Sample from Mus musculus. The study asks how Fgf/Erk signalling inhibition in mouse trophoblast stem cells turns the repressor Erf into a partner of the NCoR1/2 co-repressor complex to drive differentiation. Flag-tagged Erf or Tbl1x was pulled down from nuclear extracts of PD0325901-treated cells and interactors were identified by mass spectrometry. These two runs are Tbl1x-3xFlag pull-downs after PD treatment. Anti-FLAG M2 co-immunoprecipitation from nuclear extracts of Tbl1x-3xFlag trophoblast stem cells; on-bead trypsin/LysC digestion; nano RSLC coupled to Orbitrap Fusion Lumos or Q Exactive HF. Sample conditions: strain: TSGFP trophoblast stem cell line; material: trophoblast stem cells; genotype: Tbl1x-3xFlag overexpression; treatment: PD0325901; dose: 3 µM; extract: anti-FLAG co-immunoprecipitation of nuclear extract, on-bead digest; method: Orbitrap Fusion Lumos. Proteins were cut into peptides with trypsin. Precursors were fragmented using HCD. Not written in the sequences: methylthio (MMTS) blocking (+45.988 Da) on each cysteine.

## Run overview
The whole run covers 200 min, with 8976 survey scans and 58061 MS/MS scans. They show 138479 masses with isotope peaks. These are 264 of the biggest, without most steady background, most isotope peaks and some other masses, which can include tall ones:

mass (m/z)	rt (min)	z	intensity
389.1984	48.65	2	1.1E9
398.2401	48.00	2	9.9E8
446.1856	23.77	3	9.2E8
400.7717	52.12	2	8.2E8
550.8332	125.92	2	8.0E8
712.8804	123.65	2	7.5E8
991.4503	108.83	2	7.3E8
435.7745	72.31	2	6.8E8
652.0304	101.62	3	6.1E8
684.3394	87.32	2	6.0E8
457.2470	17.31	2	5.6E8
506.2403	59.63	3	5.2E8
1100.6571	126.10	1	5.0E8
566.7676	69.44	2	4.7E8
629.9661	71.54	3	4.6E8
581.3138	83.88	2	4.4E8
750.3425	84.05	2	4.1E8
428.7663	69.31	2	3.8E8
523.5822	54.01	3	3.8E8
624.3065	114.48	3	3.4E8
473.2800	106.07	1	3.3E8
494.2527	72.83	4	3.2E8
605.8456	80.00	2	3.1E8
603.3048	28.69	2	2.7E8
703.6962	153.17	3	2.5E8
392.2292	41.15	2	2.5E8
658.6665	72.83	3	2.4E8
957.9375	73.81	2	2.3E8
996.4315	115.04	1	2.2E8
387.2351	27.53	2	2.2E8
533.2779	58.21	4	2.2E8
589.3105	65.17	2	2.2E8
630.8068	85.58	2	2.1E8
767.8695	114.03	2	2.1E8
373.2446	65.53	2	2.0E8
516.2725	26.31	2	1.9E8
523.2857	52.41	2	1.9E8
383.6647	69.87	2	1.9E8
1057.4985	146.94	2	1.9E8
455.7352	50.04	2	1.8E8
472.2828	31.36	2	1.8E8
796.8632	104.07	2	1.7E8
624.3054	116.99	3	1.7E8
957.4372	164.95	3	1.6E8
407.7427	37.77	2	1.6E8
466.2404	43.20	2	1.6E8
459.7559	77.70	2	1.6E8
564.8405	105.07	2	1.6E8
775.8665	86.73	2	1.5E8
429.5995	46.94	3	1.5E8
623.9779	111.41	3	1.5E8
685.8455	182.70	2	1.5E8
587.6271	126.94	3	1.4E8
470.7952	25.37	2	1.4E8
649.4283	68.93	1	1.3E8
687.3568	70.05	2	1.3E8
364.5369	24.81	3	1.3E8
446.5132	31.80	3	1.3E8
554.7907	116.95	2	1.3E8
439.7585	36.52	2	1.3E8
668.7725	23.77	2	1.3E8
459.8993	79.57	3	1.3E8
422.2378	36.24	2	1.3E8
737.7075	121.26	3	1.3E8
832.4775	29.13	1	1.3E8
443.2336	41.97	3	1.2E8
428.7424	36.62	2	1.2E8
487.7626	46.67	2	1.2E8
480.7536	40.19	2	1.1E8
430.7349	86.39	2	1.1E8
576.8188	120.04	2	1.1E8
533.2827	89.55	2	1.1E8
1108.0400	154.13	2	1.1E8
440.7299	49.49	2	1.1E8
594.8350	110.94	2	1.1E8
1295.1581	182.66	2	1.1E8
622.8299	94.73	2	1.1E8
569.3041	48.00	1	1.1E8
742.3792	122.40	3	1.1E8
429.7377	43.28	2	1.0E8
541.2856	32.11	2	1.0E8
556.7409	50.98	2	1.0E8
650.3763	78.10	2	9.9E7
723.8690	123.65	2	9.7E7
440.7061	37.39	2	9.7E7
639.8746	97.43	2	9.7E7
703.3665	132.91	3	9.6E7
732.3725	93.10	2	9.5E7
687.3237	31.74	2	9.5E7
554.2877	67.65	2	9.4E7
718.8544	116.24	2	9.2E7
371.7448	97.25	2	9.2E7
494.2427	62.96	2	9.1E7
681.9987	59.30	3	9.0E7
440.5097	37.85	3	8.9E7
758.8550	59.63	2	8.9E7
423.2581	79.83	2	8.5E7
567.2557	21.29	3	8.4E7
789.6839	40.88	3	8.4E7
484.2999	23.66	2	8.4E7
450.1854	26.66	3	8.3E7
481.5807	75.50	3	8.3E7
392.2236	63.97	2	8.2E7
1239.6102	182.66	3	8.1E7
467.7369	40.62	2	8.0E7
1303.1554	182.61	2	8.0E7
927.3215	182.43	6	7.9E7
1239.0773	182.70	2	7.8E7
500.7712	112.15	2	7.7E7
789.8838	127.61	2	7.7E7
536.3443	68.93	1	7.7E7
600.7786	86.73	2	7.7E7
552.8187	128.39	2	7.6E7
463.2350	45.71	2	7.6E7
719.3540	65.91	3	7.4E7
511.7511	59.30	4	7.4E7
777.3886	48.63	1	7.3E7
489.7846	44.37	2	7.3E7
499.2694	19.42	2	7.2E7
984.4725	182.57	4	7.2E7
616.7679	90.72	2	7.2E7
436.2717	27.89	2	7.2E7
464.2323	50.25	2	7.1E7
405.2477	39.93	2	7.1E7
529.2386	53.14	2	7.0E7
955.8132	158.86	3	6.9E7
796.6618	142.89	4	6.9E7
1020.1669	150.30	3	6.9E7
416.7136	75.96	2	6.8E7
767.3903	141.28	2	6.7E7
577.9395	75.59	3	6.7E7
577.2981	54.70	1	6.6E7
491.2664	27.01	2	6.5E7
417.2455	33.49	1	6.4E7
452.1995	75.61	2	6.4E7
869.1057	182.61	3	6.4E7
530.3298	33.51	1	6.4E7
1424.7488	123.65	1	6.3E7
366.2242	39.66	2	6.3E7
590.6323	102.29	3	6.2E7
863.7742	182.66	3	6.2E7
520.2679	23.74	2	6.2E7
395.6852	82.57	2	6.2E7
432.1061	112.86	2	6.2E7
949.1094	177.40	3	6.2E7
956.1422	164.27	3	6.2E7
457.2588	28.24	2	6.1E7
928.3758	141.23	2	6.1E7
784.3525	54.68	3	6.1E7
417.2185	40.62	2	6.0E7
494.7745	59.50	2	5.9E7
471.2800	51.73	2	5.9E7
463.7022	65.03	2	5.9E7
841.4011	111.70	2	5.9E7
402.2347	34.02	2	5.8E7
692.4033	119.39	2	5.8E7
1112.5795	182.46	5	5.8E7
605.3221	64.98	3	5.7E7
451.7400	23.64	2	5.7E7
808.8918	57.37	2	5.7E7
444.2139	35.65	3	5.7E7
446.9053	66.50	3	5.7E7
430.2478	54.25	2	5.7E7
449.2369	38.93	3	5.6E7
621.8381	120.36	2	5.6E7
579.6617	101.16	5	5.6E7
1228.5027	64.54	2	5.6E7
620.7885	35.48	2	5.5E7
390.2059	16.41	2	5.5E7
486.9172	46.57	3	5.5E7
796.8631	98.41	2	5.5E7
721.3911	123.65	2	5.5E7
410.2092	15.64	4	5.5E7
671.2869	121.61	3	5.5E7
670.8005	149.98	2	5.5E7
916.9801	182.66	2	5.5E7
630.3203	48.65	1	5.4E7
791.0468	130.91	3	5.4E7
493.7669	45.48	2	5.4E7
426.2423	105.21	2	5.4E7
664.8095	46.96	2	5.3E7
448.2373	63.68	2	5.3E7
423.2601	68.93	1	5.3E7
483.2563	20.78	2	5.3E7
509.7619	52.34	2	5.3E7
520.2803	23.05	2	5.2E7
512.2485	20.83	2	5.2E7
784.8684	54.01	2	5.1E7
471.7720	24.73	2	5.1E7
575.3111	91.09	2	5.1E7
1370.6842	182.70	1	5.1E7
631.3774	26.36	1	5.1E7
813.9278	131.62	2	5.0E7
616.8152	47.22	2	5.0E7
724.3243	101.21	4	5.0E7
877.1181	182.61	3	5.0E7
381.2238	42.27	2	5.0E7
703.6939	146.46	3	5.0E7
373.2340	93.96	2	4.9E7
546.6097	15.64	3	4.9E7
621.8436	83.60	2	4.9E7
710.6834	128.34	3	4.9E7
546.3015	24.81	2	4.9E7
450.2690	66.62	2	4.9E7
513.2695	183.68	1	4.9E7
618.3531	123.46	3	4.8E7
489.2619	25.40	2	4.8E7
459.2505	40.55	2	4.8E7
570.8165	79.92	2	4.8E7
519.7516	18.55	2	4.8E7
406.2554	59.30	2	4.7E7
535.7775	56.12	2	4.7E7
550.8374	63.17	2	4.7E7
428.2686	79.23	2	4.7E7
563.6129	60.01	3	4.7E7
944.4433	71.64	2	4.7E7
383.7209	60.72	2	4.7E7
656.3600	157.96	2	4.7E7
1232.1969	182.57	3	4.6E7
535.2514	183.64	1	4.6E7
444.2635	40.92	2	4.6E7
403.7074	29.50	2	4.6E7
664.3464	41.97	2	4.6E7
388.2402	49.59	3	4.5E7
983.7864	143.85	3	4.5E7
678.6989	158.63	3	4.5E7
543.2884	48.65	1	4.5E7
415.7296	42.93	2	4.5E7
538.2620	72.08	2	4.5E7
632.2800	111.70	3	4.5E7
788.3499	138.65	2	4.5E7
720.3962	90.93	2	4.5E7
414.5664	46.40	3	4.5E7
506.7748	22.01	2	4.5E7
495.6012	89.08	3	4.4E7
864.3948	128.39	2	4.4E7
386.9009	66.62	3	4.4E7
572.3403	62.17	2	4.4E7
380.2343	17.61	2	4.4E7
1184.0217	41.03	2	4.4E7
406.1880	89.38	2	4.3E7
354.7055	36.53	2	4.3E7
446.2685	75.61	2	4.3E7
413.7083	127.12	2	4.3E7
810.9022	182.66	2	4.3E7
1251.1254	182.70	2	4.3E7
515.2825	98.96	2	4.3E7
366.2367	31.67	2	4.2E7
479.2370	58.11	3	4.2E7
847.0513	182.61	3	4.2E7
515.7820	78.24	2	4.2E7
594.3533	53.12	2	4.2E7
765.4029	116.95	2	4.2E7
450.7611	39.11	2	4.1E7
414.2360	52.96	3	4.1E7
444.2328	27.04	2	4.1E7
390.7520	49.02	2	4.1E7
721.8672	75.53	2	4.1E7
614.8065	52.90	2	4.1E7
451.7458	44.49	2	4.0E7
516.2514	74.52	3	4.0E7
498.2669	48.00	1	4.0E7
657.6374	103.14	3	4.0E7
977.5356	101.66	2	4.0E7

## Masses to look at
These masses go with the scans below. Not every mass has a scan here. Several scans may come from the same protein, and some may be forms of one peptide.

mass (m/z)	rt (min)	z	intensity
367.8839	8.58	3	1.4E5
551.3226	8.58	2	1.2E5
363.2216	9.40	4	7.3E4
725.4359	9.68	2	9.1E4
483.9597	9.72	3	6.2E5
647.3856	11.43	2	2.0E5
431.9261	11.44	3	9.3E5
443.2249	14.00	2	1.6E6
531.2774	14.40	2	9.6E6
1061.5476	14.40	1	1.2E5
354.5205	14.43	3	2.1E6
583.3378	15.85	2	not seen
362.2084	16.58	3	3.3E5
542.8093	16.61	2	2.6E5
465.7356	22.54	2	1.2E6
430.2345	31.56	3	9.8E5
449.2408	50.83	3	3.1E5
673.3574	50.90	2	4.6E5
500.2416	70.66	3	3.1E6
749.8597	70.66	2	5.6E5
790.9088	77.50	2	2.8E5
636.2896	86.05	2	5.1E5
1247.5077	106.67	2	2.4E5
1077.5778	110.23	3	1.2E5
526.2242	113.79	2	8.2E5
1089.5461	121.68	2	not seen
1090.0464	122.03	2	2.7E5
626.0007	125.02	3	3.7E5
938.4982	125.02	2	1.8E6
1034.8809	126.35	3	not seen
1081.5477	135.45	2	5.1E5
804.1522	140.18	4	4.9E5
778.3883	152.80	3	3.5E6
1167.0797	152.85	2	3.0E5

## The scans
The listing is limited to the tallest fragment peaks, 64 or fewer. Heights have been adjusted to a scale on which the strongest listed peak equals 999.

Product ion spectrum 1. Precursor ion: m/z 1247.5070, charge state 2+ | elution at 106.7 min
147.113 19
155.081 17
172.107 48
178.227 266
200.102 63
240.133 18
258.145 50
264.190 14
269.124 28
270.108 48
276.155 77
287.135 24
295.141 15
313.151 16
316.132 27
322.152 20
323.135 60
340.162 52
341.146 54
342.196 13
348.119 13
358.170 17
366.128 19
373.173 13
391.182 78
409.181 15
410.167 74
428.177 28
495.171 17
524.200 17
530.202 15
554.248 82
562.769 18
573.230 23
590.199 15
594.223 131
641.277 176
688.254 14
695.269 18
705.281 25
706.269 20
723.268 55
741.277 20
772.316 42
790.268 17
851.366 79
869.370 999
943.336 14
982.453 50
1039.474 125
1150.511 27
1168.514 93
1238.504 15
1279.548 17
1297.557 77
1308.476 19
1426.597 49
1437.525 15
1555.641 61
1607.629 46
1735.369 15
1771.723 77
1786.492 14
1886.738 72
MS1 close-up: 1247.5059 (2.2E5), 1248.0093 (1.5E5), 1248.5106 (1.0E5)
Peak assignments: 147.113 [y1]; 172.107 [a2]; 200.102 [b2]; 258.145 [y2-H2O]; 269.124 [b3-H2O]; 270.108 [b3-NH3]; 276.155 [y2]; 287.135 [b3]; 316.132 [internal PMS]; 340.162 [b4-H2O]; 341.146 [b4-NH3]; 348.119 [internal SYD-H2O]; 358.170 [b4]; 366.128 [internal SYD]; 373.173 [y3-H2O]; 391.182 [y3]; 428.177 [b5-NH3]; 495.171 [internal YDSE]; 554.248 [y4]; 594.223 [internal PMSYD]; 641.277 [y5]; 705.281 [b7-H2O]; 706.269 [b7-NH3]; 723.268 [internal PMSYDE]; 772.316 [y6]; 851.366 [y7-H2O]; 869.370 [y7]; 982.453 [y8]; 1039.474 [y9]; 1150.511 [y10-H2O]; 1168.514 [y10]; 1238.504 [precursor-H2O++]; 1279.548 [y11-H2O]; 1297.557 [y11]; 1308.476 [b12-H2O]; 1426.597 [y12]; 1437.525 [b13-H2O]; 1555.641 [y13]; 1607.629 [b15-H2O]; 1771.723 [y15]; 1886.738 [y16]
Peptide call: QASASYDSEEEEEGLPMSYDEK (0.99)
From: Bromodomain-containing protein 3 (Brd3, Q8K2F0)

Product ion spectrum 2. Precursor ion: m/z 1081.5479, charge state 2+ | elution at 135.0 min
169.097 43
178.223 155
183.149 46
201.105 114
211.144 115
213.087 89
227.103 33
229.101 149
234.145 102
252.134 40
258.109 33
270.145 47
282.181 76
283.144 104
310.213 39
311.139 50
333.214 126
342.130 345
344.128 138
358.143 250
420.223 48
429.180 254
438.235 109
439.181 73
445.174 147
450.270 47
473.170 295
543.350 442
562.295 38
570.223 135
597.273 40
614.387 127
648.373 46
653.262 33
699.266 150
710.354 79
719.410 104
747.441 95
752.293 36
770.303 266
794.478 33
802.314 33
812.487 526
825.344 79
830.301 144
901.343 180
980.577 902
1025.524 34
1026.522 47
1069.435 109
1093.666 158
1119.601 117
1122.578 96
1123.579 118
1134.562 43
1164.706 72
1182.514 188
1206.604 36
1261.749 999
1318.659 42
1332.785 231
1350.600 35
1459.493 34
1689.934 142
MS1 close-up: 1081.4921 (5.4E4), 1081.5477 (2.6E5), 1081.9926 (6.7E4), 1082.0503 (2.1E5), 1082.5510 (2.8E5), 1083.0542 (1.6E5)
Peak assignments: 169.097 [internal AP]; 183.149 [internal LP-CO]; 201.105 [a2]; 211.144 [internal LP]; 213.087 [internal PD]; 227.103 [internal EP]; 229.101 [b2]; 234.145 [y2]; 252.134 [internal APT-H2O]; 270.145 [internal APT]; 282.181 [internal PAL]; 310.213 [internal PIV]; 333.214 [y3]; 342.130 [internal PDE]; 344.128 [b3]; 358.143 [internal EPM]; 429.180 [internal PMEA]; 438.235 [internal PAPTA]; 439.181 [internal PDEP]; 445.174 [a4]; 450.270 [internal PALPA]; 473.170 [b4]; 543.350 [y5]; 570.223 [b5]; 597.273 [internal PMEAPA]; 614.387 [y6]; 699.266 [internal PDEPME]; 794.478 [y8-H2O]; 802.314 [a7]; 812.487 [y8]; 830.301 [b7]; 901.343 [b8]; 980.577 [y10]; 1069.435 [b10]; 1093.666 [y11]; 1164.706 [y12]; 1182.514 [b11]; 1261.749 [y13]; 1332.785 [y14]; 1350.600 [b13]; 1689.934 [y17]
Peptide call: MPDEPMEAPALPAPTAPIVSK (0.99)
From: Bromodomain-containing protein 3 (Brd3, Q8K2F0)

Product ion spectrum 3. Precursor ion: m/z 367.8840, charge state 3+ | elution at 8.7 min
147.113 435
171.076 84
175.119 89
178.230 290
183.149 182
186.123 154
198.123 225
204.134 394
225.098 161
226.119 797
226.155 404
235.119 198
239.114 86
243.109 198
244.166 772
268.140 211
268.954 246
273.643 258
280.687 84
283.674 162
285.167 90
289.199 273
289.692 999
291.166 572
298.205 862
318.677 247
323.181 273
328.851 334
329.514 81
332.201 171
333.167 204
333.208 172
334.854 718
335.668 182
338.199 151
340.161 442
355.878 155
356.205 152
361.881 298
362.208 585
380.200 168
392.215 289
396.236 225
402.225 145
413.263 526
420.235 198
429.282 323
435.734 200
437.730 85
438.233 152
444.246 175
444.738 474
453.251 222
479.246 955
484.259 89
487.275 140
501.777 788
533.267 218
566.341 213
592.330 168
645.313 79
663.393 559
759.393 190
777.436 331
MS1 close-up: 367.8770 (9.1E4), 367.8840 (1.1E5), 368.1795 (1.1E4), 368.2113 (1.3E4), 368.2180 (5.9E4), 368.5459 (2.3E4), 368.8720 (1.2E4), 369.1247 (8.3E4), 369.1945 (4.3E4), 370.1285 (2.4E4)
Peak assignments: 147.113 [y1]; 186.123 [y2-H2O]; 204.134 [y2]; 268.140 [b2-NH3]; 285.167 [b2]; 291.166 [y3]; 361.881 [precursor-H2O+++]; 362.208 [precursor-NH3+++]; 392.215 [y4]; 396.236 [b3-NH3]; 413.263 [b3]; 479.246 [y5]; 592.330 [y6]
Peptide call: QRKPLSTSGK (0.99)
From: Bromodomain-containing protein 3 (Brd3, Q8K2F0)
Probably mixed in: VPQNPHGKPK, 3+, precursor 367.88. Ions: 244.166 [y2]; 429.282 [y4]; 566.341 [y5]; 663.393 [y6]; 777.436 [y7]

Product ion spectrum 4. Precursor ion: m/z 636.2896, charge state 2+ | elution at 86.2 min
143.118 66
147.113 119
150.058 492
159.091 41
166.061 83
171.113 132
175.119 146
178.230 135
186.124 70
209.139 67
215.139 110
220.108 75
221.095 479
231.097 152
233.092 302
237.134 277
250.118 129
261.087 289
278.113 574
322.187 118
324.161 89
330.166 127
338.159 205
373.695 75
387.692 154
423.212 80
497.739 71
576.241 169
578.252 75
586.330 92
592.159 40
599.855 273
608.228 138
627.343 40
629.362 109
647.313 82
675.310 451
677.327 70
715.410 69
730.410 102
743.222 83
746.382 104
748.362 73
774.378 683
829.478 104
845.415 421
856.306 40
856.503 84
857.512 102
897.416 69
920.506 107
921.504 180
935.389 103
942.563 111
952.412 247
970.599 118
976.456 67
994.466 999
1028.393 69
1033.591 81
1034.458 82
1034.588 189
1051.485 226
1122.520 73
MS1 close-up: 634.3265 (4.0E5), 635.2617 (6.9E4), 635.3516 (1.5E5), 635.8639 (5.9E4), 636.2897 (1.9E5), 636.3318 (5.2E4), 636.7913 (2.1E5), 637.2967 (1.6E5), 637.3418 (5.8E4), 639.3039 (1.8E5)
Peak assignments: 150.058 [y1]; 221.095 [y2]; 250.118 [a2]; 261.087 [b2-NH3]; 278.113 [b2]; 497.739 [y9++]; 576.241 [internal PPDHE]; 675.310 [internal PPDHEV]; 677.327 [internal PDHEVV]; 897.416 [y8]; 935.389 [b8-NH3]; 952.412 [b8]; 976.456 [y9-H2O]; 994.466 [y9]; 1034.458 [b9-NH3]; 1051.485 [b9]; 1122.520 [b10]
Peptide call: YNPPDHEVVAM (0.99)
From: Bromodomain-containing protein 3 (Brd3, Q8K2F0) (or a close relative)

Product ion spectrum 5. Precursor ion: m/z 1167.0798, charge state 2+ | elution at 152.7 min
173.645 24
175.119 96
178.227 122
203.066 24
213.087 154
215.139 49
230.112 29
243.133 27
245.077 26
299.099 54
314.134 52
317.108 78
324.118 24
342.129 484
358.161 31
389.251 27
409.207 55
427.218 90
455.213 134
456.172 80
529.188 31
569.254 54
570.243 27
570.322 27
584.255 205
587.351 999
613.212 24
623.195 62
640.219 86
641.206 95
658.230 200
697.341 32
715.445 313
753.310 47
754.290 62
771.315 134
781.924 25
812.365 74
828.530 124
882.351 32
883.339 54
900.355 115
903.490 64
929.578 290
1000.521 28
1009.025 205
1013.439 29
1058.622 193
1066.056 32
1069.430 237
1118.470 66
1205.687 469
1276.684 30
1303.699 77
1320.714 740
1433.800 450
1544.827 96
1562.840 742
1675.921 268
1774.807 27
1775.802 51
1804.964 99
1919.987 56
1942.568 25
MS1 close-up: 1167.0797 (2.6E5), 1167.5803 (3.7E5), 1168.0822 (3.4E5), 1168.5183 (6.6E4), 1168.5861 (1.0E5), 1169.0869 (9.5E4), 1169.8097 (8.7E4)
Peak assignments: 175.119 [y1]; 203.066 [b2]; 213.087 [internal PD]; 215.139 [internal TL]; 243.133 [internal EI]; 245.077 [internal DE]; 299.099 [b3-H2O]; 317.108 [b3]; 324.118 [internal PDE-H2O]; 342.129 [internal PDE]; 358.161 [internal DEI]; 389.251 [y3]; 455.213 [internal PDEI]; 456.172 [internal NPDE]; 529.188 [b5]; 570.322 [y5-NH3]; 584.255 [internal PDEIE]; 587.351 [y5]; 640.219 [b6-H2O]; 641.206 [b6-NH3]; 658.230 [b6]; 697.341 [internal PDEIEI]; 715.445 [y6]; 753.310 [b7-H2O]; 754.290 [b7-NH3]; 771.315 [b7]; 781.924 [y13++]; 828.530 [y7]; 882.351 [b8-H2O]; 883.339 [b8-NH3]; 900.355 [b8]; 929.578 [y8]; 1000.521 [y17-NH3++]; 1009.025 [y17++]; 1013.439 [b9]; 1058.622 [y9]; 1066.056 [y18++]; 1205.687 [y10]; 1303.699 [y11-NH3]; 1320.714 [y11]; 1433.800 [y12]; 1544.827 [y13-H2O]; 1562.840 [y13]; 1675.921 [y14]; 1804.964 [y15]; 1919.987 [y16]
Peptide call: DSNPDEIEIDFETLKPTTLR (0.99)
From: Bromodomain-containing protein 3 (Brd3, Q8K2F0)

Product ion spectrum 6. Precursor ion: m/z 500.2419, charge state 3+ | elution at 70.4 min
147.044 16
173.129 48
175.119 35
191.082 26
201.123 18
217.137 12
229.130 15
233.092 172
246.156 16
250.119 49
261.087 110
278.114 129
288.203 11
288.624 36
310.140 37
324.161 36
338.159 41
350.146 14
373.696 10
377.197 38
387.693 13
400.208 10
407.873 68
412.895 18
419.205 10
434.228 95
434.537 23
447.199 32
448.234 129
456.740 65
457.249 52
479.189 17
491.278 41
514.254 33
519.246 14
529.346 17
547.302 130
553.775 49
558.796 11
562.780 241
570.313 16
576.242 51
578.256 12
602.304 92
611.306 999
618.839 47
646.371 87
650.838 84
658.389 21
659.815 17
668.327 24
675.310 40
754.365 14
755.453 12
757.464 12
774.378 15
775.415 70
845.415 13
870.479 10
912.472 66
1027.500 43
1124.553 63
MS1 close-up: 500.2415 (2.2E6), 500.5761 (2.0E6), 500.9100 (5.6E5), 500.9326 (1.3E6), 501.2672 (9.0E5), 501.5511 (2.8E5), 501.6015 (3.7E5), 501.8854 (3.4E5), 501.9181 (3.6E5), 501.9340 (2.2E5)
Against scan 4, this peptide measures about 227.14 Da heavier. Recurring here: that scan's b2. Shifted by that mass, divided by the ion's charge: that scan's y1 to 377.197 (y3 here), y2 to 448.234 (y4 here), y8 to 1124.553 (y10 here), y9++ to 611.306 (y11++ here).
Peak assignments: 175.119 [y1]; 229.130 [y2-NH3]; 246.156 [y2]; 250.119 [a2]; 261.087 [b2-NH3]; 278.114 [b2]; 310.140 [internal PPD]; 350.146 [internal PDH]; 377.197 [y3]; 407.873 [y11+++]; 447.199 [internal PPDH]; 448.234 [y4]; 456.740 [y8++]; 479.189 [internal PDHE]; 514.254 [y9++]; 547.302 [y5]; 553.775 [y10-H2O++]; 562.780 [y10++]; 576.242 [internal PPDHE]; 578.256 [internal PDHEV]; 602.304 [y11-H2O++]; 611.306 [y11++]; 646.371 [y6]; 659.815 [y12-NH3++]; 668.327 [y12++]; 675.310 [internal PPDHEV]; 775.415 [y7]; 912.472 [y8]; 1027.500 [y9]; 1124.553 [y10]
Peptide call: YNPPDHEVVAMAR (0.99)
From: Bromodomain-containing protein 3 (Brd3, Q8K2F0) (or a close relative)

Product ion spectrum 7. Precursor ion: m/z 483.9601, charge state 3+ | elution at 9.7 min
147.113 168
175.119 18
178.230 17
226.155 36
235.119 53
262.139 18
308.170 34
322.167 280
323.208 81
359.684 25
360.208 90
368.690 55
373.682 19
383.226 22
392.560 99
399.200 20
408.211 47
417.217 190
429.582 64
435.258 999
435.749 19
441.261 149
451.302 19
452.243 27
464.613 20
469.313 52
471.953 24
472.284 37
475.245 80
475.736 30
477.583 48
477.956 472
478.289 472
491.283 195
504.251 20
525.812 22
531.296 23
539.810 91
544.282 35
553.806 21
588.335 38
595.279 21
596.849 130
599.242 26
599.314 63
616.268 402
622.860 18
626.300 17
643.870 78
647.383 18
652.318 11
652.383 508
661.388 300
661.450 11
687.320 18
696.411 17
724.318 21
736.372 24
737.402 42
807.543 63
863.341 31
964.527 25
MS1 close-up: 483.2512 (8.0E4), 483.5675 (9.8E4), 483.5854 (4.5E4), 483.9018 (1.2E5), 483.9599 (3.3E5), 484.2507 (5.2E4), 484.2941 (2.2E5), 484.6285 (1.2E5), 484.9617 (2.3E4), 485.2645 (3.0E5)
Peak assignments: 147.113 [y1]; 226.155 [internal KP]; 322.167 [b6++]; 323.208 [internal KPP]; 451.302 [y4-H2O]; 469.313 [y4]; 477.956 [precursor-H2O+++]; 478.289 [precursor-NH3+++]; 491.283 [b9++]; 531.296 [b10-NH3++]; 539.810 [b10++]; 588.335 [b11++]; 626.300 [b6-NH3]; 643.870 [b12-NH3++]; 647.383 [y12++]; 652.383 [b12++]; 807.543 [y7]; 964.527 [b9-NH3]
Peptide call: RESGGRPIKPPKK (0.99)
From: Bromodomain-containing protein 3 (Brd3, Q8K2F0)
Probably mixed in: RESQDPHSIHDK, 3+, precursor 483.57. Ions: 262.139 [y2]; 399.200 [y3]; 599.314 [y5]; 616.268 [b5]; 736.372 [y6]

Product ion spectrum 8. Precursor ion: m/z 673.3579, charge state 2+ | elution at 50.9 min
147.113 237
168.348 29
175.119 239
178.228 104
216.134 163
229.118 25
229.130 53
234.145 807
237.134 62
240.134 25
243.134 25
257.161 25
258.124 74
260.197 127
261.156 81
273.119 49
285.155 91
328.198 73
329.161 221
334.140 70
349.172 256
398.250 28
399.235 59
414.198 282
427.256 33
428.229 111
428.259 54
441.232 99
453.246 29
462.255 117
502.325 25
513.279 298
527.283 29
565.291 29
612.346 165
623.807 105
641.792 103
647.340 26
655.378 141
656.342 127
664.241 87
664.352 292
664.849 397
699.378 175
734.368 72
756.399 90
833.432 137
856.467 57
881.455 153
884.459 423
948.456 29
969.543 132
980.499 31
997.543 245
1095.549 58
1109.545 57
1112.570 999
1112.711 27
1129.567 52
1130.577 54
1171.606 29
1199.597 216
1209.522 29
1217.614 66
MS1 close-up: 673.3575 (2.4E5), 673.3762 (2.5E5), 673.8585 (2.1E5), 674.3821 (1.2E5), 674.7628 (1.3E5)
Peak assignments: 147.113 [y1]; 216.134 [y2-H2O]; 229.118 [internal LN(+0.98)]; 234.145 [y2]; 273.119 [internal SGQ]; 349.172 [y3]; 398.250 [b3]; 414.198 [internal GQLN(+0.98)]; 462.255 [y4]; 513.279 [b4]; 612.346 [b5]; 647.340 [y6]; 664.352 [precursor-H2O++]; 664.849 [precursor-NH3++]; 699.378 [b6]; 734.368 [y7]; 756.399 [b7]; 833.432 [y8]; 856.467 [a8]; 884.459 [b8]; 948.456 [y9]; 969.543 [a9]; 997.543 [b9]; 1095.549 [b10-NH3]; 1112.570 [b10]; 1171.606 [a11]; 1199.597 [b11]
Peptide call: RLQDVSGQLN(+0.98)SK (0.99)
From: Bromodomain-containing protein 3 (Brd3, Q8K2F0)

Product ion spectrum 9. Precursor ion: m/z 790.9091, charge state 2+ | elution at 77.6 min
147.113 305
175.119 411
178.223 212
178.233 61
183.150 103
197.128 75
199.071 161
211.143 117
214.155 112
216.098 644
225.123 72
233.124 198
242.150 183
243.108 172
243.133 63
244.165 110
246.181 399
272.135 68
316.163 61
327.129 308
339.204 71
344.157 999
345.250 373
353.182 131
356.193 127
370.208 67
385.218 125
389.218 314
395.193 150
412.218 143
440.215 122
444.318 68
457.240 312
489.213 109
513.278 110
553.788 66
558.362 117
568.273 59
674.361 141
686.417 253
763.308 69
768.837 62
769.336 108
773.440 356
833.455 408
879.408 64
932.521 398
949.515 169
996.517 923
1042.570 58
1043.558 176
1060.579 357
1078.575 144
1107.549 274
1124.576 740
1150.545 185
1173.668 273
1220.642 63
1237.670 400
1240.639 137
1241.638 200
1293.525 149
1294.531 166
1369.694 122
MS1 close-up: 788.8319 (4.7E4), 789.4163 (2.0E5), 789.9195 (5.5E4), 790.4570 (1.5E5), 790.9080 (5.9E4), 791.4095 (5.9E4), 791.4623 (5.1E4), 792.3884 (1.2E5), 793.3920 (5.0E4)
Peak assignments: 147.113 [y1]; 199.071 [b2-NH3]; 214.155 [internal QL-CO]; 216.098 [b2]; 242.150 [internal QL]; 243.108 [internal NQ]; 246.181 [y2]; 316.163 [a3]; 327.129 [b3-NH3]; 344.157 [b3]; 345.250 [y3]; 356.193 [internal NQL]; 370.208 [internal QLQ]; 440.215 [b4-NH3]; 444.318 [y4]; 457.240 [b4]; 489.213 [internal M(+15.99)QNV]; 558.362 [y5]; 568.273 [b5-NH3]; 686.417 [y6]; 833.455 [y7]; 932.521 [y8-CH4SO]; 996.517 [y8]; 1060.579 [y9-CH4SO]; 1107.549 [y9-NH3]; 1124.576 [y9]; 1173.668 [y10-CH4SO]; 1220.642 [y10-NH3]; 1237.670 [y10]
Peptide call: TNQLQYM(+15.99)QNVVVK (0.99)
From: Bromodomain-containing protein 3 (Brd3, Q8K2F0)

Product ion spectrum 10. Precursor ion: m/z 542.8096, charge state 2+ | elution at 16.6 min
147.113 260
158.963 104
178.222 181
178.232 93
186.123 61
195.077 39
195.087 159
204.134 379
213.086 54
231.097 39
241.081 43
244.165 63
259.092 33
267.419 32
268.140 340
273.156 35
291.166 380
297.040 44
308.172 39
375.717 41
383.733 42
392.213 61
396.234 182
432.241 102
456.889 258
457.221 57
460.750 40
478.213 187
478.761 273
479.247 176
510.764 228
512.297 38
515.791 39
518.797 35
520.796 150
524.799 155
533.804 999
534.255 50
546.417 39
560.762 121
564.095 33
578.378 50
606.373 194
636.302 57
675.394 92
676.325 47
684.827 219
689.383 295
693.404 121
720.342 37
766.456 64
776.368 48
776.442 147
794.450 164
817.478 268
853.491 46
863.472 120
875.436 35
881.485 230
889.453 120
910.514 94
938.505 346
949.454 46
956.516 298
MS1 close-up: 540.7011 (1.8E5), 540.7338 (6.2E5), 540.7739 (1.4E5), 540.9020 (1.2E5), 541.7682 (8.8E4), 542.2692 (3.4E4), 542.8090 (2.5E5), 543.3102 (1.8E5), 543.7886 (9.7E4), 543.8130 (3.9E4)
Relative to scan 3, the neutral mass is about 17.03 Da lighter. The peaks in common include scan 3's y1, y2, y3, y4 and y5. Shifted by that mass: that scan's b2 to 268.140, b3 to 396.234.
Peak assignments: 147.113 [y1]; 186.123 [y2-H2O]; 204.134 [y2]; 268.140 [b2]; 273.156 [y3-H2O]; 291.166 [y3]; 392.213 [y4]; 396.234 [b3]; 432.241 [b8-H2O++]; 460.750 [b9-H2O++]; 479.247 [y5]; 533.804 [precursor-H2O++]; 578.378 [a5]; 606.373 [b5]; 675.394 [b6-H2O]; 689.383 [y7]; 693.404 [b6]; 766.456 [a7]; 776.442 [b7-H2O]; 794.450 [b7]; 817.478 [y8]; 853.491 [a8]; 863.472 [b8-H2O]; 881.485 [b8]; 910.514 [a9]; 938.505 [b9]
Peptide call: (-17.03)-QRKPLSTSGK (0.99)
From: Bromodomain-containing protein 3 (Brd3, Q8K2F0)

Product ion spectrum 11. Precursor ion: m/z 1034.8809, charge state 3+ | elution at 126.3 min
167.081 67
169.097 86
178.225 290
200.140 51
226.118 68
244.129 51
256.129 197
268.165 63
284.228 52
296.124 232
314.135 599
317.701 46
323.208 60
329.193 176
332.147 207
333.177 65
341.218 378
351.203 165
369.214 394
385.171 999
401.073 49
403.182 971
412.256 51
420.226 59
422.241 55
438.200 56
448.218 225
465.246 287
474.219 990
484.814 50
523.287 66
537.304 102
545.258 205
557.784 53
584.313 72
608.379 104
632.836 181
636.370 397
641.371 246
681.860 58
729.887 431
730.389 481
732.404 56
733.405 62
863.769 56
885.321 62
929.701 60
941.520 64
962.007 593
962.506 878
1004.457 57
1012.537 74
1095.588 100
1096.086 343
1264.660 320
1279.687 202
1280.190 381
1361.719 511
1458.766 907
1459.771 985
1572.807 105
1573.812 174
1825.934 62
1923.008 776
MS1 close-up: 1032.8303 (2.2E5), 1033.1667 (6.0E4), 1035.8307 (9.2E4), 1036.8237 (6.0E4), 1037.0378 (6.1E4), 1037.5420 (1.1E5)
Peak assignments: 169.097 [internal AP]; 226.118 [internal TAA-H2O]; 244.129 [internal TAA]; 256.129 [internal PTG]; 268.165 [internal GIP]; 314.135 [b3-H2O]; 329.193 [y3]; 332.147 [b3]; 351.203 [internal VPGP]; 369.214 [internal PTGI]; 385.171 [b4-H2O]; 403.182 [b4]; 422.241 [internal PAVPG]; 465.246 [internal PGPVN]; 474.219 [b5]; 537.304 [internal PTGIPA]; 545.258 [b6]; 584.313 [y11++]; 632.836 [y12++]; 641.371 [y6]; 729.887 [y14++]; 730.389 [y14++ 13C]; 941.520 [y9]; 962.007 [y19++]; 962.506 [y19++ 13C]; 1095.588 [y22++]; 1264.660 [y12]; 1279.687 [y26++]; 1280.190 [y26++ 13C]; 1361.719 [y13]; 1458.766 [y14]; 1459.771 [y14 13C]; 1572.807 [y15]; 1573.812 [y15 13C]; 1825.934 [y18]; 1923.008 [y19]
Peptide call: (+42.01)-STTAAAPTGIPAVPGPVNPPPPEVSNPSKPGR (0.90)
From: Bromodomain-containing protein 3 (Brd3, Q8K2F0)

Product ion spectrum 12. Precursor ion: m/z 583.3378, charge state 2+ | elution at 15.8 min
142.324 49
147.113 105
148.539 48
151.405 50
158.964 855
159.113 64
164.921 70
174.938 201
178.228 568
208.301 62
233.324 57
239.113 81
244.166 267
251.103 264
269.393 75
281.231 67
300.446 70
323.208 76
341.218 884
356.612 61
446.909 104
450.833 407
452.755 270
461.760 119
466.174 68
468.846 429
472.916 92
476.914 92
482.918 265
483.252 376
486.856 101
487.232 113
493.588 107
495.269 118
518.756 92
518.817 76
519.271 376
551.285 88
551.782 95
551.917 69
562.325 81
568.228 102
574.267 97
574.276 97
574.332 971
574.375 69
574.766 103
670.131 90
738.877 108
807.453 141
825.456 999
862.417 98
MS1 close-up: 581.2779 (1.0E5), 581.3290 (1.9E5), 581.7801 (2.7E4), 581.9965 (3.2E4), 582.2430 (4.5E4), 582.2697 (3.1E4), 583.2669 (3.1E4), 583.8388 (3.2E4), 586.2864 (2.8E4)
Peak assignments: 147.113 [y1]; 244.166 [y2]; 323.208 [y3-H2O]; 341.218 [y3]; 452.755 [b9-H2O++]; 461.760 [b9++]; 518.817 [y10++]; 574.332 [precursor-H2O++]; 807.453 [b8-H2O]; 825.456 [b8]
Peptide call: ESGGRPIKPPK (0.98)
From: Bromodomain-containing protein 3 (Brd3, Q8K2F0)

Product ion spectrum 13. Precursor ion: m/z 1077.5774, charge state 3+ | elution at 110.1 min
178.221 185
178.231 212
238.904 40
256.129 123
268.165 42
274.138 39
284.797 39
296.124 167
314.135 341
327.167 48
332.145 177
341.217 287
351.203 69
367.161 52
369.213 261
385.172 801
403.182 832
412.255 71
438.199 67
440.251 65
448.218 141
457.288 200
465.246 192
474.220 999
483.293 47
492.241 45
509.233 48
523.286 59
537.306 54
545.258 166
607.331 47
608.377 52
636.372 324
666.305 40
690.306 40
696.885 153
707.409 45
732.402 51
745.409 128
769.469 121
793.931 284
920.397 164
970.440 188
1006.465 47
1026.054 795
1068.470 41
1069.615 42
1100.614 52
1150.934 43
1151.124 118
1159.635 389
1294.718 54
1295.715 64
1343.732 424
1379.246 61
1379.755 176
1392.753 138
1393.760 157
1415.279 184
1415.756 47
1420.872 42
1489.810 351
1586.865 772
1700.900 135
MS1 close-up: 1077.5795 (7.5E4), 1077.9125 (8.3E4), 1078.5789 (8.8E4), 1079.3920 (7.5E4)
Against scan 11, the neutral mass is about 128.09 Da heavier. Recurring here: that scan's b3, b4, b5 and b6. Shifted by that mass, divided by the ion's charge: that scan's y3 to 457.288 (y4 here), y6 to 769.469 (y7 here), y9 to 1069.615 (y10 here), y12 to 1392.753 (y13 here), y12++ to 696.885 (y13++ here).
Peak assignments: 256.129 [internal PTG]; 268.165 [internal GIP]; 274.138 [internal TTA]; 314.135 [b3-H2O]; 327.167 [internal APTG]; 332.145 [b3]; 351.203 [internal VPGP]; 369.213 [internal PTGI]; 385.172 [b4-H2O]; 403.182 [b4]; 457.288 [y4]; 465.246 [internal PGPVN]; 474.220 [b5]; 537.306 [internal PTGIPA]; 545.258 [b6]; 696.885 [y13++]; 745.409 [y14++]; 769.469 [y7]; 793.931 [y15++]; 1026.054 [y20++]; 1069.615 [y10]; 1151.124 [y23-NH3++]; 1159.635 [y23++]; 1295.715 [y12]; 1343.732 [y27++]; 1379.246 [y28++]; 1379.755 [y28++ 13C]; 1392.753 [y13]; 1393.760 [y13 13C]; 1489.810 [y14]; 1586.865 [y15]; 1700.900 [y16]
Peptide call: (+42.01)-STTAAAPTGIPAVPGPVNPPPPEVSNPSKPGRK (0.90)
From: Bromodomain-containing protein 3 (Brd3, Q8K2F0)

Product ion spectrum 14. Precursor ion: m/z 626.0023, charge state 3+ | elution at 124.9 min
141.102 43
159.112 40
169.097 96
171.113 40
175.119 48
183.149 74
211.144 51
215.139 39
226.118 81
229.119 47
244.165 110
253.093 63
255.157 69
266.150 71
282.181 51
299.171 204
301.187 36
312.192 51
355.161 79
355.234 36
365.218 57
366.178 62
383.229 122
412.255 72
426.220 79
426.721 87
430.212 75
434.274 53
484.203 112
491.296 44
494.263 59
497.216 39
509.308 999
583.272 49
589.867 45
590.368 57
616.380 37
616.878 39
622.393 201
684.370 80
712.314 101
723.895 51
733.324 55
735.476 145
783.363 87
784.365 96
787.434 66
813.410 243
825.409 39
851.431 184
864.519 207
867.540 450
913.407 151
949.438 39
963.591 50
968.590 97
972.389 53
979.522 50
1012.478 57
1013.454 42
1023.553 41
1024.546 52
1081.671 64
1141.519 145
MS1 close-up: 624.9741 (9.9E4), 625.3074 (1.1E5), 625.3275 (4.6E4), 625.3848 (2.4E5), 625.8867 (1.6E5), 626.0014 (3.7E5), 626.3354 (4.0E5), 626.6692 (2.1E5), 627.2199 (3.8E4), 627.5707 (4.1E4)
Peak assignments: 141.102 [internal PA-CO]; 169.097 [internal PA]; 171.113 [b2]; 183.149 [internal LP-CO]; 211.144 [internal LP]; 226.118 [internal PQ]; 229.119 [internal EV]; 244.165 [y2]; 255.157 [y5++]; 266.150 [internal PPA]; 299.171 [b3]; 355.161 [internal PQE]; 412.255 [y4]; 430.212 [b4]; 484.203 [internal PQEE]; 509.308 [y5]; 583.272 [internal PQEEV]; 622.393 [y6]; 712.314 [internal PQEEVE]; 723.895 [y13++]; 735.476 [y7]; 784.365 [b7]; 864.519 [y8]; 913.407 [b8]; 963.591 [y9]; 1012.478 [b9]; 1141.519 [b10]
Peptide call: VAQMPQEEVELLPPAPK (0.99)
From: Bromodomain-containing protein 3 (Brd3, Q8K2F0)

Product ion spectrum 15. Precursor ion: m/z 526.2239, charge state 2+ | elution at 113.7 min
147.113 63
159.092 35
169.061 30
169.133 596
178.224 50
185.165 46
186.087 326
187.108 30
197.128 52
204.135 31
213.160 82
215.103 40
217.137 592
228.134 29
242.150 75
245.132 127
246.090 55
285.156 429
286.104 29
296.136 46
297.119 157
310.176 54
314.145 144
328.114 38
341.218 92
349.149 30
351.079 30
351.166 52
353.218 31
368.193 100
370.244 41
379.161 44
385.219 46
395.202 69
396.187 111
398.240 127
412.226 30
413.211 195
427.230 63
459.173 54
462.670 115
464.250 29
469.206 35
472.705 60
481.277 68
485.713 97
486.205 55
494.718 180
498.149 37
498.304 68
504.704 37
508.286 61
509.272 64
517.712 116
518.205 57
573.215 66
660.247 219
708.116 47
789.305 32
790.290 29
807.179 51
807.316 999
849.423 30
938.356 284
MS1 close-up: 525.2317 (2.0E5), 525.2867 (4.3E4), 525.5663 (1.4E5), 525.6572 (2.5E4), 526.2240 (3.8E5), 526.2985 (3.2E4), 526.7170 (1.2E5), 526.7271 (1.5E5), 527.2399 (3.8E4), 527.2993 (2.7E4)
Peak assignments: 147.113 [y1]; 217.137 [a2]; 245.132 [b2]; 310.176 [y2]; 349.149 [internal FSN]; 351.079 [internal SNC]; 459.173 [y3]; 498.149 [internal FSNC]; 517.712 [precursor-NH3++]; 573.215 [y4]; 660.247 [y5]; 789.305 [y6-H2O]; 790.290 [y6-NH3]; 807.316 [y6]; 938.356 [y7]
Peptide call: LMFSNCYK (0.99)
From: Bromodomain-containing protein 3 (Brd3, Q8K2F0) (or a close relative)

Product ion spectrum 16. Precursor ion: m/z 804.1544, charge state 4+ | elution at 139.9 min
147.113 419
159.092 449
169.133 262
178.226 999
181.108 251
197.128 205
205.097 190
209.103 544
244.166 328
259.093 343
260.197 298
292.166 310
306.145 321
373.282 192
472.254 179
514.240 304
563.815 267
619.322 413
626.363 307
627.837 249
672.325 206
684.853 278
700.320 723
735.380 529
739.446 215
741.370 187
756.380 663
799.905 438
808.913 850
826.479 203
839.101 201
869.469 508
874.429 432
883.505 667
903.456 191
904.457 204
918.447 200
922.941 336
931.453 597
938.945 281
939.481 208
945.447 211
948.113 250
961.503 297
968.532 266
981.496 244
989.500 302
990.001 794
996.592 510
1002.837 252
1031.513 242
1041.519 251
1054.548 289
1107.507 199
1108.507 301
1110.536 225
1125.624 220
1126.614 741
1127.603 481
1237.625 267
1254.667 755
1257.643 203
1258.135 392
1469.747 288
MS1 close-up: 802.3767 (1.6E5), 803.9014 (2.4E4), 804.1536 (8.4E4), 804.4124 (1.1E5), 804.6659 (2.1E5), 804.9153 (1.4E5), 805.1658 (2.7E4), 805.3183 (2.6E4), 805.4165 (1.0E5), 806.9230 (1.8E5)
Peak assignments: 147.113 [y1]; 159.092 [imm. W]; 181.108 [a2]; 209.103 [b2]; 260.197 [y2]; 373.282 [y3]; 514.240 [b5]; 672.325 [a6]; 700.320 [b6]; 903.456 [y7]; 904.457 [y7 13C]; 989.500 [y17++]; 990.001 [y17++ 13C]; 1107.507 [b9]; 1108.507 [b9 13C]
Peptide call: HAAYAWPFYKPVDAEALELHDYHDIIK via the M+1 peak (0.90)
From: Bromodomain-containing protein 3 (Brd3, Q8K2F0)

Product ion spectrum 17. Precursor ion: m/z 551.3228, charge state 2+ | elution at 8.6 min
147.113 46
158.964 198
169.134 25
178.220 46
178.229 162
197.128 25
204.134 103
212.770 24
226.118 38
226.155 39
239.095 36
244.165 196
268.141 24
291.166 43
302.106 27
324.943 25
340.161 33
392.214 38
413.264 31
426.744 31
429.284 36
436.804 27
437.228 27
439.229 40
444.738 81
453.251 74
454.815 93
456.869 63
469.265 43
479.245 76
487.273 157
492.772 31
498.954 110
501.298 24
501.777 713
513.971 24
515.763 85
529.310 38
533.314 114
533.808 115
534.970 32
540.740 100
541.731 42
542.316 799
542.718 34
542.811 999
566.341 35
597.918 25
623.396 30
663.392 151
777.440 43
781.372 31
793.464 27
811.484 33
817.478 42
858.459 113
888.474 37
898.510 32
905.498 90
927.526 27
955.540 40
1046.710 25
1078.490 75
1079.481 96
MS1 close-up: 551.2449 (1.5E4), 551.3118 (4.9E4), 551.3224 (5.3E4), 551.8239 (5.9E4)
Same neutral mass as scan 3, in a different charge state and at about the same time. Recurring here: that scan's b3, y1, y2, y3, y4 and y5.
Peak assignments: 147.113 [y1]; 204.134 [y2]; 268.141 [b2-NH3]; 291.166 [y3]; 392.214 [y4]; 413.264 [b3]; 469.265 [b9-H2O++]; 479.245 [y5]; 542.316 [precursor-H2O++]; 542.811 [precursor-NH3++]; 623.396 [b5]; 793.464 [b7-H2O]; 811.484 [b7]; 817.478 [y8]; 898.510 [b8]; 955.540 [b9]
Peptide call: QRKPLSTSGK (0.99)
From: Bromodomain-containing protein 3 (Brd3, Q8K2F0)
Probably mixed in: VPQNPHGKPK, 2+, precursor 551.31. Ions: 197.128 [b2]; 244.165 [y2]; 429.284 [y4]; 439.229 [b4]; 566.341 [y5]; 663.392 [y6]; 777.440 [y7]; 858.459 [b8]; 905.498 [y8]

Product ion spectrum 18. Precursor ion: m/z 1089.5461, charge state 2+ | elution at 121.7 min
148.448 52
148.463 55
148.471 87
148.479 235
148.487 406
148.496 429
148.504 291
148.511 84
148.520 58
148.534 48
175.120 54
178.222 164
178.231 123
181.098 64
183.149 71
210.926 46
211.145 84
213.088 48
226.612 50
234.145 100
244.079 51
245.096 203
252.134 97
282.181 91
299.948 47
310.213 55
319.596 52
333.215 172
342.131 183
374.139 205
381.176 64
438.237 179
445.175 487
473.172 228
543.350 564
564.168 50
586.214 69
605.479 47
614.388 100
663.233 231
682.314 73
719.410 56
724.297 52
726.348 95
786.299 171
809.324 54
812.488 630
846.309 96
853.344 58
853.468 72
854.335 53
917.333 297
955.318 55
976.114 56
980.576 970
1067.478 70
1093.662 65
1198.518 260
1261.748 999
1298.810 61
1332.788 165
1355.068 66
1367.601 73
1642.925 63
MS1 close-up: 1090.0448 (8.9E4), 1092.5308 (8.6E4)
Compared with scan 2, this peptide measures about 16.00 Da heavier. The peaks in common include that scan's y3, y5, y6, y8, y10, y11, y13 and y14. Moved by the same mass: that scan's b7 to 846.309, b8 to 917.333, b11 to 1198.518.
Peak assignments: 183.149 [internal LP-CO]; 211.145 [internal LP]; 213.088 [internal PD]; 234.145 [y2]; 245.096 [internal PM(+15.99)]; 282.181 [internal PAL]; 310.213 [internal PIV]; 333.215 [y3]; 342.131 [internal PDE]; 374.139 [internal EPM(+15.99)]; 438.237 [internal PAPTA]; 445.175 [a4]; 473.172 [b4]; 543.350 [y5]; 586.214 [internal PDEPM(+15.99)]; 614.388 [y6]; 812.488 [y8]; 846.309 [b7]; 853.344 [b8-CH4SO]; 853.468 [y17++]; 917.333 [b8]; 980.576 [y10]; 1093.662 [y11]; 1198.518 [b11]; 1261.748 [y13]; 1332.788 [y14]
Peptide call: MPDEPM(+15.99)EAPALPAPTAPIVSK (0.90); or M(+15.99)PDEPMEAPALPAPTAPIVSK (0.05)
Positional isomers that this scan does not fully resolve.
From: Bromodomain-containing protein 3 (Brd3, Q8K2F0)

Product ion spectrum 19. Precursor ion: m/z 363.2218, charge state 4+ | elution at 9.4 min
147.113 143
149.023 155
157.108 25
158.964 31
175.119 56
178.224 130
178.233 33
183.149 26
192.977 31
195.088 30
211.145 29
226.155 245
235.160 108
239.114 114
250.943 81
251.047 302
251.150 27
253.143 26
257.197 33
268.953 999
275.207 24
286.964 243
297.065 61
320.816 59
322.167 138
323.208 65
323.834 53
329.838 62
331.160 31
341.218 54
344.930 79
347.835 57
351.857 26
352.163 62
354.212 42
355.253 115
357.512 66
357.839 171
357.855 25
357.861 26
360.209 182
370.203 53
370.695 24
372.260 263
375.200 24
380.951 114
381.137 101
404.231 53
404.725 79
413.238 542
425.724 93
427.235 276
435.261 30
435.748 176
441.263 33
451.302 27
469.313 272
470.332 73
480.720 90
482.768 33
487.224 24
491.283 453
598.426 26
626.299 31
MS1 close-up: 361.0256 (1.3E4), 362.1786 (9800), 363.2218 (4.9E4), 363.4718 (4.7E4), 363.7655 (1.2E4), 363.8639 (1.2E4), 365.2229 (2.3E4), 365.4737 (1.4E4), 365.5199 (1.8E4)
Same neutral mass as scan 7, at another charge and at about the same time. Shared peaks include scan 7's b6++, b9++, y1 and y4.
Peak assignments: 147.113 [y1]; 157.108 [y4+++]; 235.160 [y4++]; 257.197 [y2-H2O]; 275.207 [y2]; 322.167 [b6++]; 323.208 [internal KPP]; 360.209 [b10+++]; 370.695 [b7++]; 372.260 [y3]; 427.235 [b8++]; 435.261 [b12+++]; 451.302 [y4-H2O]; 469.313 [y4]; 482.768 [b9-NH3++]; 487.224 [b5]; 491.283 [b9++]; 626.299 [b6-NH3]
Peptide call: RESGGRPIKPPKK (0.99)
From: Bromodomain-containing protein 3 (Brd3, Q8K2F0)

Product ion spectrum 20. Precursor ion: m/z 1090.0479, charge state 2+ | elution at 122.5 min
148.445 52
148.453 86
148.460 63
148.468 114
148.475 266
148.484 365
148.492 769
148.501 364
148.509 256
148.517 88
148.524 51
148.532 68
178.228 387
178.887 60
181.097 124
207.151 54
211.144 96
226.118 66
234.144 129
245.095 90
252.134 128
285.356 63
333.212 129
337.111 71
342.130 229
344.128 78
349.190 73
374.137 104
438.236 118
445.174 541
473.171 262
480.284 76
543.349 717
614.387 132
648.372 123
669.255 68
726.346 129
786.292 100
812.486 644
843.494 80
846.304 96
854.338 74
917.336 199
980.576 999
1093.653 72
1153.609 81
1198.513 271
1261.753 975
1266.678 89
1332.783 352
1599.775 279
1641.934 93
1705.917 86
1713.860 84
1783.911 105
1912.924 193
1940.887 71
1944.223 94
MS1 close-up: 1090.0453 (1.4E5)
Peak assignments: 211.144 [internal LP]; 234.144 [y2]; 245.095 [internal PM(+15.99)]; 333.212 [y3]; 342.130 [internal PDE]; 344.128 [b3]; 374.137 [internal EPM(+15.99)]; 438.236 [internal PAPTA]; 445.174 [a4]; 473.171 [b4]; 480.284 [internal PTAPI]; 543.349 [y5]; 614.387 [y6]; 812.486 [y8]; 846.304 [b7]; 917.336 [b8]; 980.576 [y10]; 1093.653 [y11]; 1198.513 [b11]; 1261.753 [y13]; 1332.783 [y14]; 1705.917 [y17]
Peptide call: MPDEPM(+15.99)EAPALPAPTAPIVSK via the M+1 peak (0.95); or MPDEP(+15.99)MEAPALPAPTAPIVSK via the M+1 peak (0.05)
Positional isomers that this scan does not fully resolve.
From: Bromodomain-containing protein 3 (Brd3, Q8K2F0)

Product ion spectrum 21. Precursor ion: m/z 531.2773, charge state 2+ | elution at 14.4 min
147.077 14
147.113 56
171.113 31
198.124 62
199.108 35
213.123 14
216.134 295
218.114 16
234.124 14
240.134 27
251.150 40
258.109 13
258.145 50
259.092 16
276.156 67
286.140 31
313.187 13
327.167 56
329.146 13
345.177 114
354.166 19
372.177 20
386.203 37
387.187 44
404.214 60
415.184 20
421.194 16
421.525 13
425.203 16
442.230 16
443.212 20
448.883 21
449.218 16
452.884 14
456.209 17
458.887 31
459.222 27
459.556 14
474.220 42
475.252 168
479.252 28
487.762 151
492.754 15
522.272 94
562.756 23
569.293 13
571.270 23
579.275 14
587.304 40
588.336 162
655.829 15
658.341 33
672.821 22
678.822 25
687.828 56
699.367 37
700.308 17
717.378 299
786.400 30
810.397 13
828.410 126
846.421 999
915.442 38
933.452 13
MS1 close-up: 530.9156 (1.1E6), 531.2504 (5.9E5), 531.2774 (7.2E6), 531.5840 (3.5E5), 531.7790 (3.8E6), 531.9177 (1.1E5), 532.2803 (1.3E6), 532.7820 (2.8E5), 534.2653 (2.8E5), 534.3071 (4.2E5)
Peak assignments: 147.113 [y1]; 198.124 [b2-H2O]; 199.108 [b2-NH3]; 216.134 [b2]; 258.109 [internal QE]; 258.145 [y2-H2O]; 259.092 [internal EE]; 276.156 [y2]; 313.187 [internal LAQ]; 327.167 [b3-H2O]; 329.146 [internal AQE]; 345.177 [b3]; 354.166 [internal EEL-H2O]; 372.177 [internal EEL]; 386.203 [y3-H2O]; 387.187 [y3-NH3]; 404.214 [y3]; 442.230 [internal ELAQ]; 443.212 [internal EELA]; 449.218 [b8-H2O++]; 456.209 [b4-H2O]; 474.220 [b4]; 475.252 [y4]; 479.252 [y8-NH3++]; 487.762 [y8++]; 522.272 [precursor-H2O++]; 569.293 [b5-H2O]; 587.304 [b5]; 588.336 [y5]; 658.341 [b6]; 699.367 [y6-H2O]; 717.378 [y6]; 786.400 [b7]; 828.410 [y7-H2O]; 846.421 [y7]; 915.442 [b8]
Peptide call: SKEELAQEK (0.99)
From: Bromodomain-containing protein 3 (Brd3, Q8K2F0)

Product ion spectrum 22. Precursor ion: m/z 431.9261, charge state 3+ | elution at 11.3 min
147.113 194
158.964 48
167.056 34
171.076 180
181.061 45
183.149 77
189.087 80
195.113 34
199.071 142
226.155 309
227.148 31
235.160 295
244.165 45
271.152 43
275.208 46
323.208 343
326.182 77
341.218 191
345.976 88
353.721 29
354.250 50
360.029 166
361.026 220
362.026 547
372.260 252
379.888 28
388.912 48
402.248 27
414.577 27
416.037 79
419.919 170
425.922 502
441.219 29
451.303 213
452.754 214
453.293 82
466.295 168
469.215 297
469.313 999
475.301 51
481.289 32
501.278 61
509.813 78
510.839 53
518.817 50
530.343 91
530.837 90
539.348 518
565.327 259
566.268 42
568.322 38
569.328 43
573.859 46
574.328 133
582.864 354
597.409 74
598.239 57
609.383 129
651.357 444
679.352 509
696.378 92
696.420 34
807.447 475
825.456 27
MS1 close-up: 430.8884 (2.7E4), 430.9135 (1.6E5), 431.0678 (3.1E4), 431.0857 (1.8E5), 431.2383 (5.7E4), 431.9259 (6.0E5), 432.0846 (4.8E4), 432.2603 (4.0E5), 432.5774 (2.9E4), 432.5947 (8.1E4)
Relative to scan 12, the neutral mass is about 128.10 Da heavier. Recurring here: scan 12's b8 and y1. Moved by the same mass, divided by the ion's charge: that scan's y2 to 372.260 (y3 here), y3 to 469.313 (y4 here), y10++ to 582.864 (y11++ here).
Peak assignments: 147.113 [y1]; 189.087 [a2]; 195.113 [internal PP]; 199.071 [b2-H2O]; 226.155 [internal KP]; 235.160 [y4++]; 271.152 [internal GGR]; 275.208 [y2]; 323.208 [internal KPP]; 354.250 [y3-H2O]; 372.260 [y3]; 388.912 [y11+++]; 425.922 [precursor-H2O+++]; 451.303 [y4-H2O]; 452.754 [b9-H2O++]; 469.215 [b5-H2O]; 469.313 [y4]; 501.278 [b10-H2O++]; 510.839 [y9++]; 530.837 [y10-NH3++]; 539.348 [y10++]; 565.327 [b11-H2O++]; 566.268 [b6-H2O]; 573.859 [y11-H2O++]; 574.328 [b11++]; 582.864 [y11++]; 597.409 [y5]; 679.352 [b7-H2O]; 807.447 [b8-H2O]; 825.456 [b8]
Peptide call: ESGGRPIKPPKK (0.99)
From: Bromodomain-containing protein 3 (Brd3, Q8K2F0)

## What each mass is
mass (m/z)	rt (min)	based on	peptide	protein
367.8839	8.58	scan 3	QRKPLSTSGK	Brd3
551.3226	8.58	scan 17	QRKPLSTSGK	Brd3
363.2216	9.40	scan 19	RESGGRPIKPPKK	Brd3
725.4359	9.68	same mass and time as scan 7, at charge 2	RESGGRPIKPPKK	Brd3
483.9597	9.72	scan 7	RESGGRPIKPPKK	Brd3
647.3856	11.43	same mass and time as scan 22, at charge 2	ESGGRPIKPPKK	Brd3
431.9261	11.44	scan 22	ESGGRPIKPPKK	Brd3
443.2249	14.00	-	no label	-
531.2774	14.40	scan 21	SKEELAQEK	Brd3
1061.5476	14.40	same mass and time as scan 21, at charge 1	SKEELAQEK	Brd3
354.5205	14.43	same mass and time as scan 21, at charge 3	SKEELAQEK	Brd3
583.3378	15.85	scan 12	ESGGRPIKPPK	Brd3
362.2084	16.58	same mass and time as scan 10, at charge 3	(-17.03)-QRKPLSTSGK	Brd3
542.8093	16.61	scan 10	(-17.03)-QRKPLSTSGK	Brd3
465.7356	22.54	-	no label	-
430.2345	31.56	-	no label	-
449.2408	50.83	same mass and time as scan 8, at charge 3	RLQDVSGQLN(+0.98)SK	Brd3
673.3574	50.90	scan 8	RLQDVSGQLN(+0.98)SK	Brd3
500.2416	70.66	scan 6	YNPPDHEVVAMAR	Brd3 (or a close relative)
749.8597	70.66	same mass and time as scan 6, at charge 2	YNPPDHEVVAMAR	Brd3 (or a close relative)
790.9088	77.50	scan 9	TNQLQYM(+15.99)QNVVVK	Brd3
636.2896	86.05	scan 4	YNPPDHEVVAM	Brd3 (or a close relative)
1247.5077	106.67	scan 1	QASASYDSEEEEEGLPMSYDEK	Brd3
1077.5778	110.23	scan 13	(+42.01)-STTAAAPTGIPAVPGPVNPPPPEVSNPSKPGRK	Brd3
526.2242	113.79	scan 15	LMFSNCYK	Brd3 (or a close relative)
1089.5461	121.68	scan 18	MPDEPM(+15.99)EAPALPAPTAPIVSK (site uncertain)	Brd3
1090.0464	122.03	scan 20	MPDEPM(+15.99)EAPALPAPTAPIVSK via the M+1 peak (site uncertain)	Brd3
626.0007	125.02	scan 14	VAQMPQEEVELLPPAPK	Brd3
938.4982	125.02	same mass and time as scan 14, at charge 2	VAQMPQEEVELLPPAPK	Brd3
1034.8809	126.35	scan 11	(+42.01)-STTAAAPTGIPAVPGPVNPPPPEVSNPSKPGR	Brd3
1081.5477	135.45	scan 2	MPDEPMEAPALPAPTAPIVSK	Brd3
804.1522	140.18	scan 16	HAAYAWPFYKPVDAEALELHDYHDIIK via the M+1 peak	Brd3
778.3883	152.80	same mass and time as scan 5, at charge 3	DSNPDEIEIDFETLKPTTLR	Brd3
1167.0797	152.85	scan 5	DSNPDEIEIDFETLKPTTLR	Brd3

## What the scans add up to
- Scans 1, 2, 3, 4, 5, 6, 7, 8, 9, 10, 11, 12, 13, 14, 15, 16, 17, 18, 19, 20, 21 and 22: 17 peptides of Bromodomain-containing protein 3 (Brd3, Q8K2F0). These scans cover residues 2-47, 136-152, 278-290, 326-352, 381-401, 414-434, 557-578, 609-628, 642-651, 657-665 and 672-683 of its 726 residues. 3 of the peptides could also come from a close relative.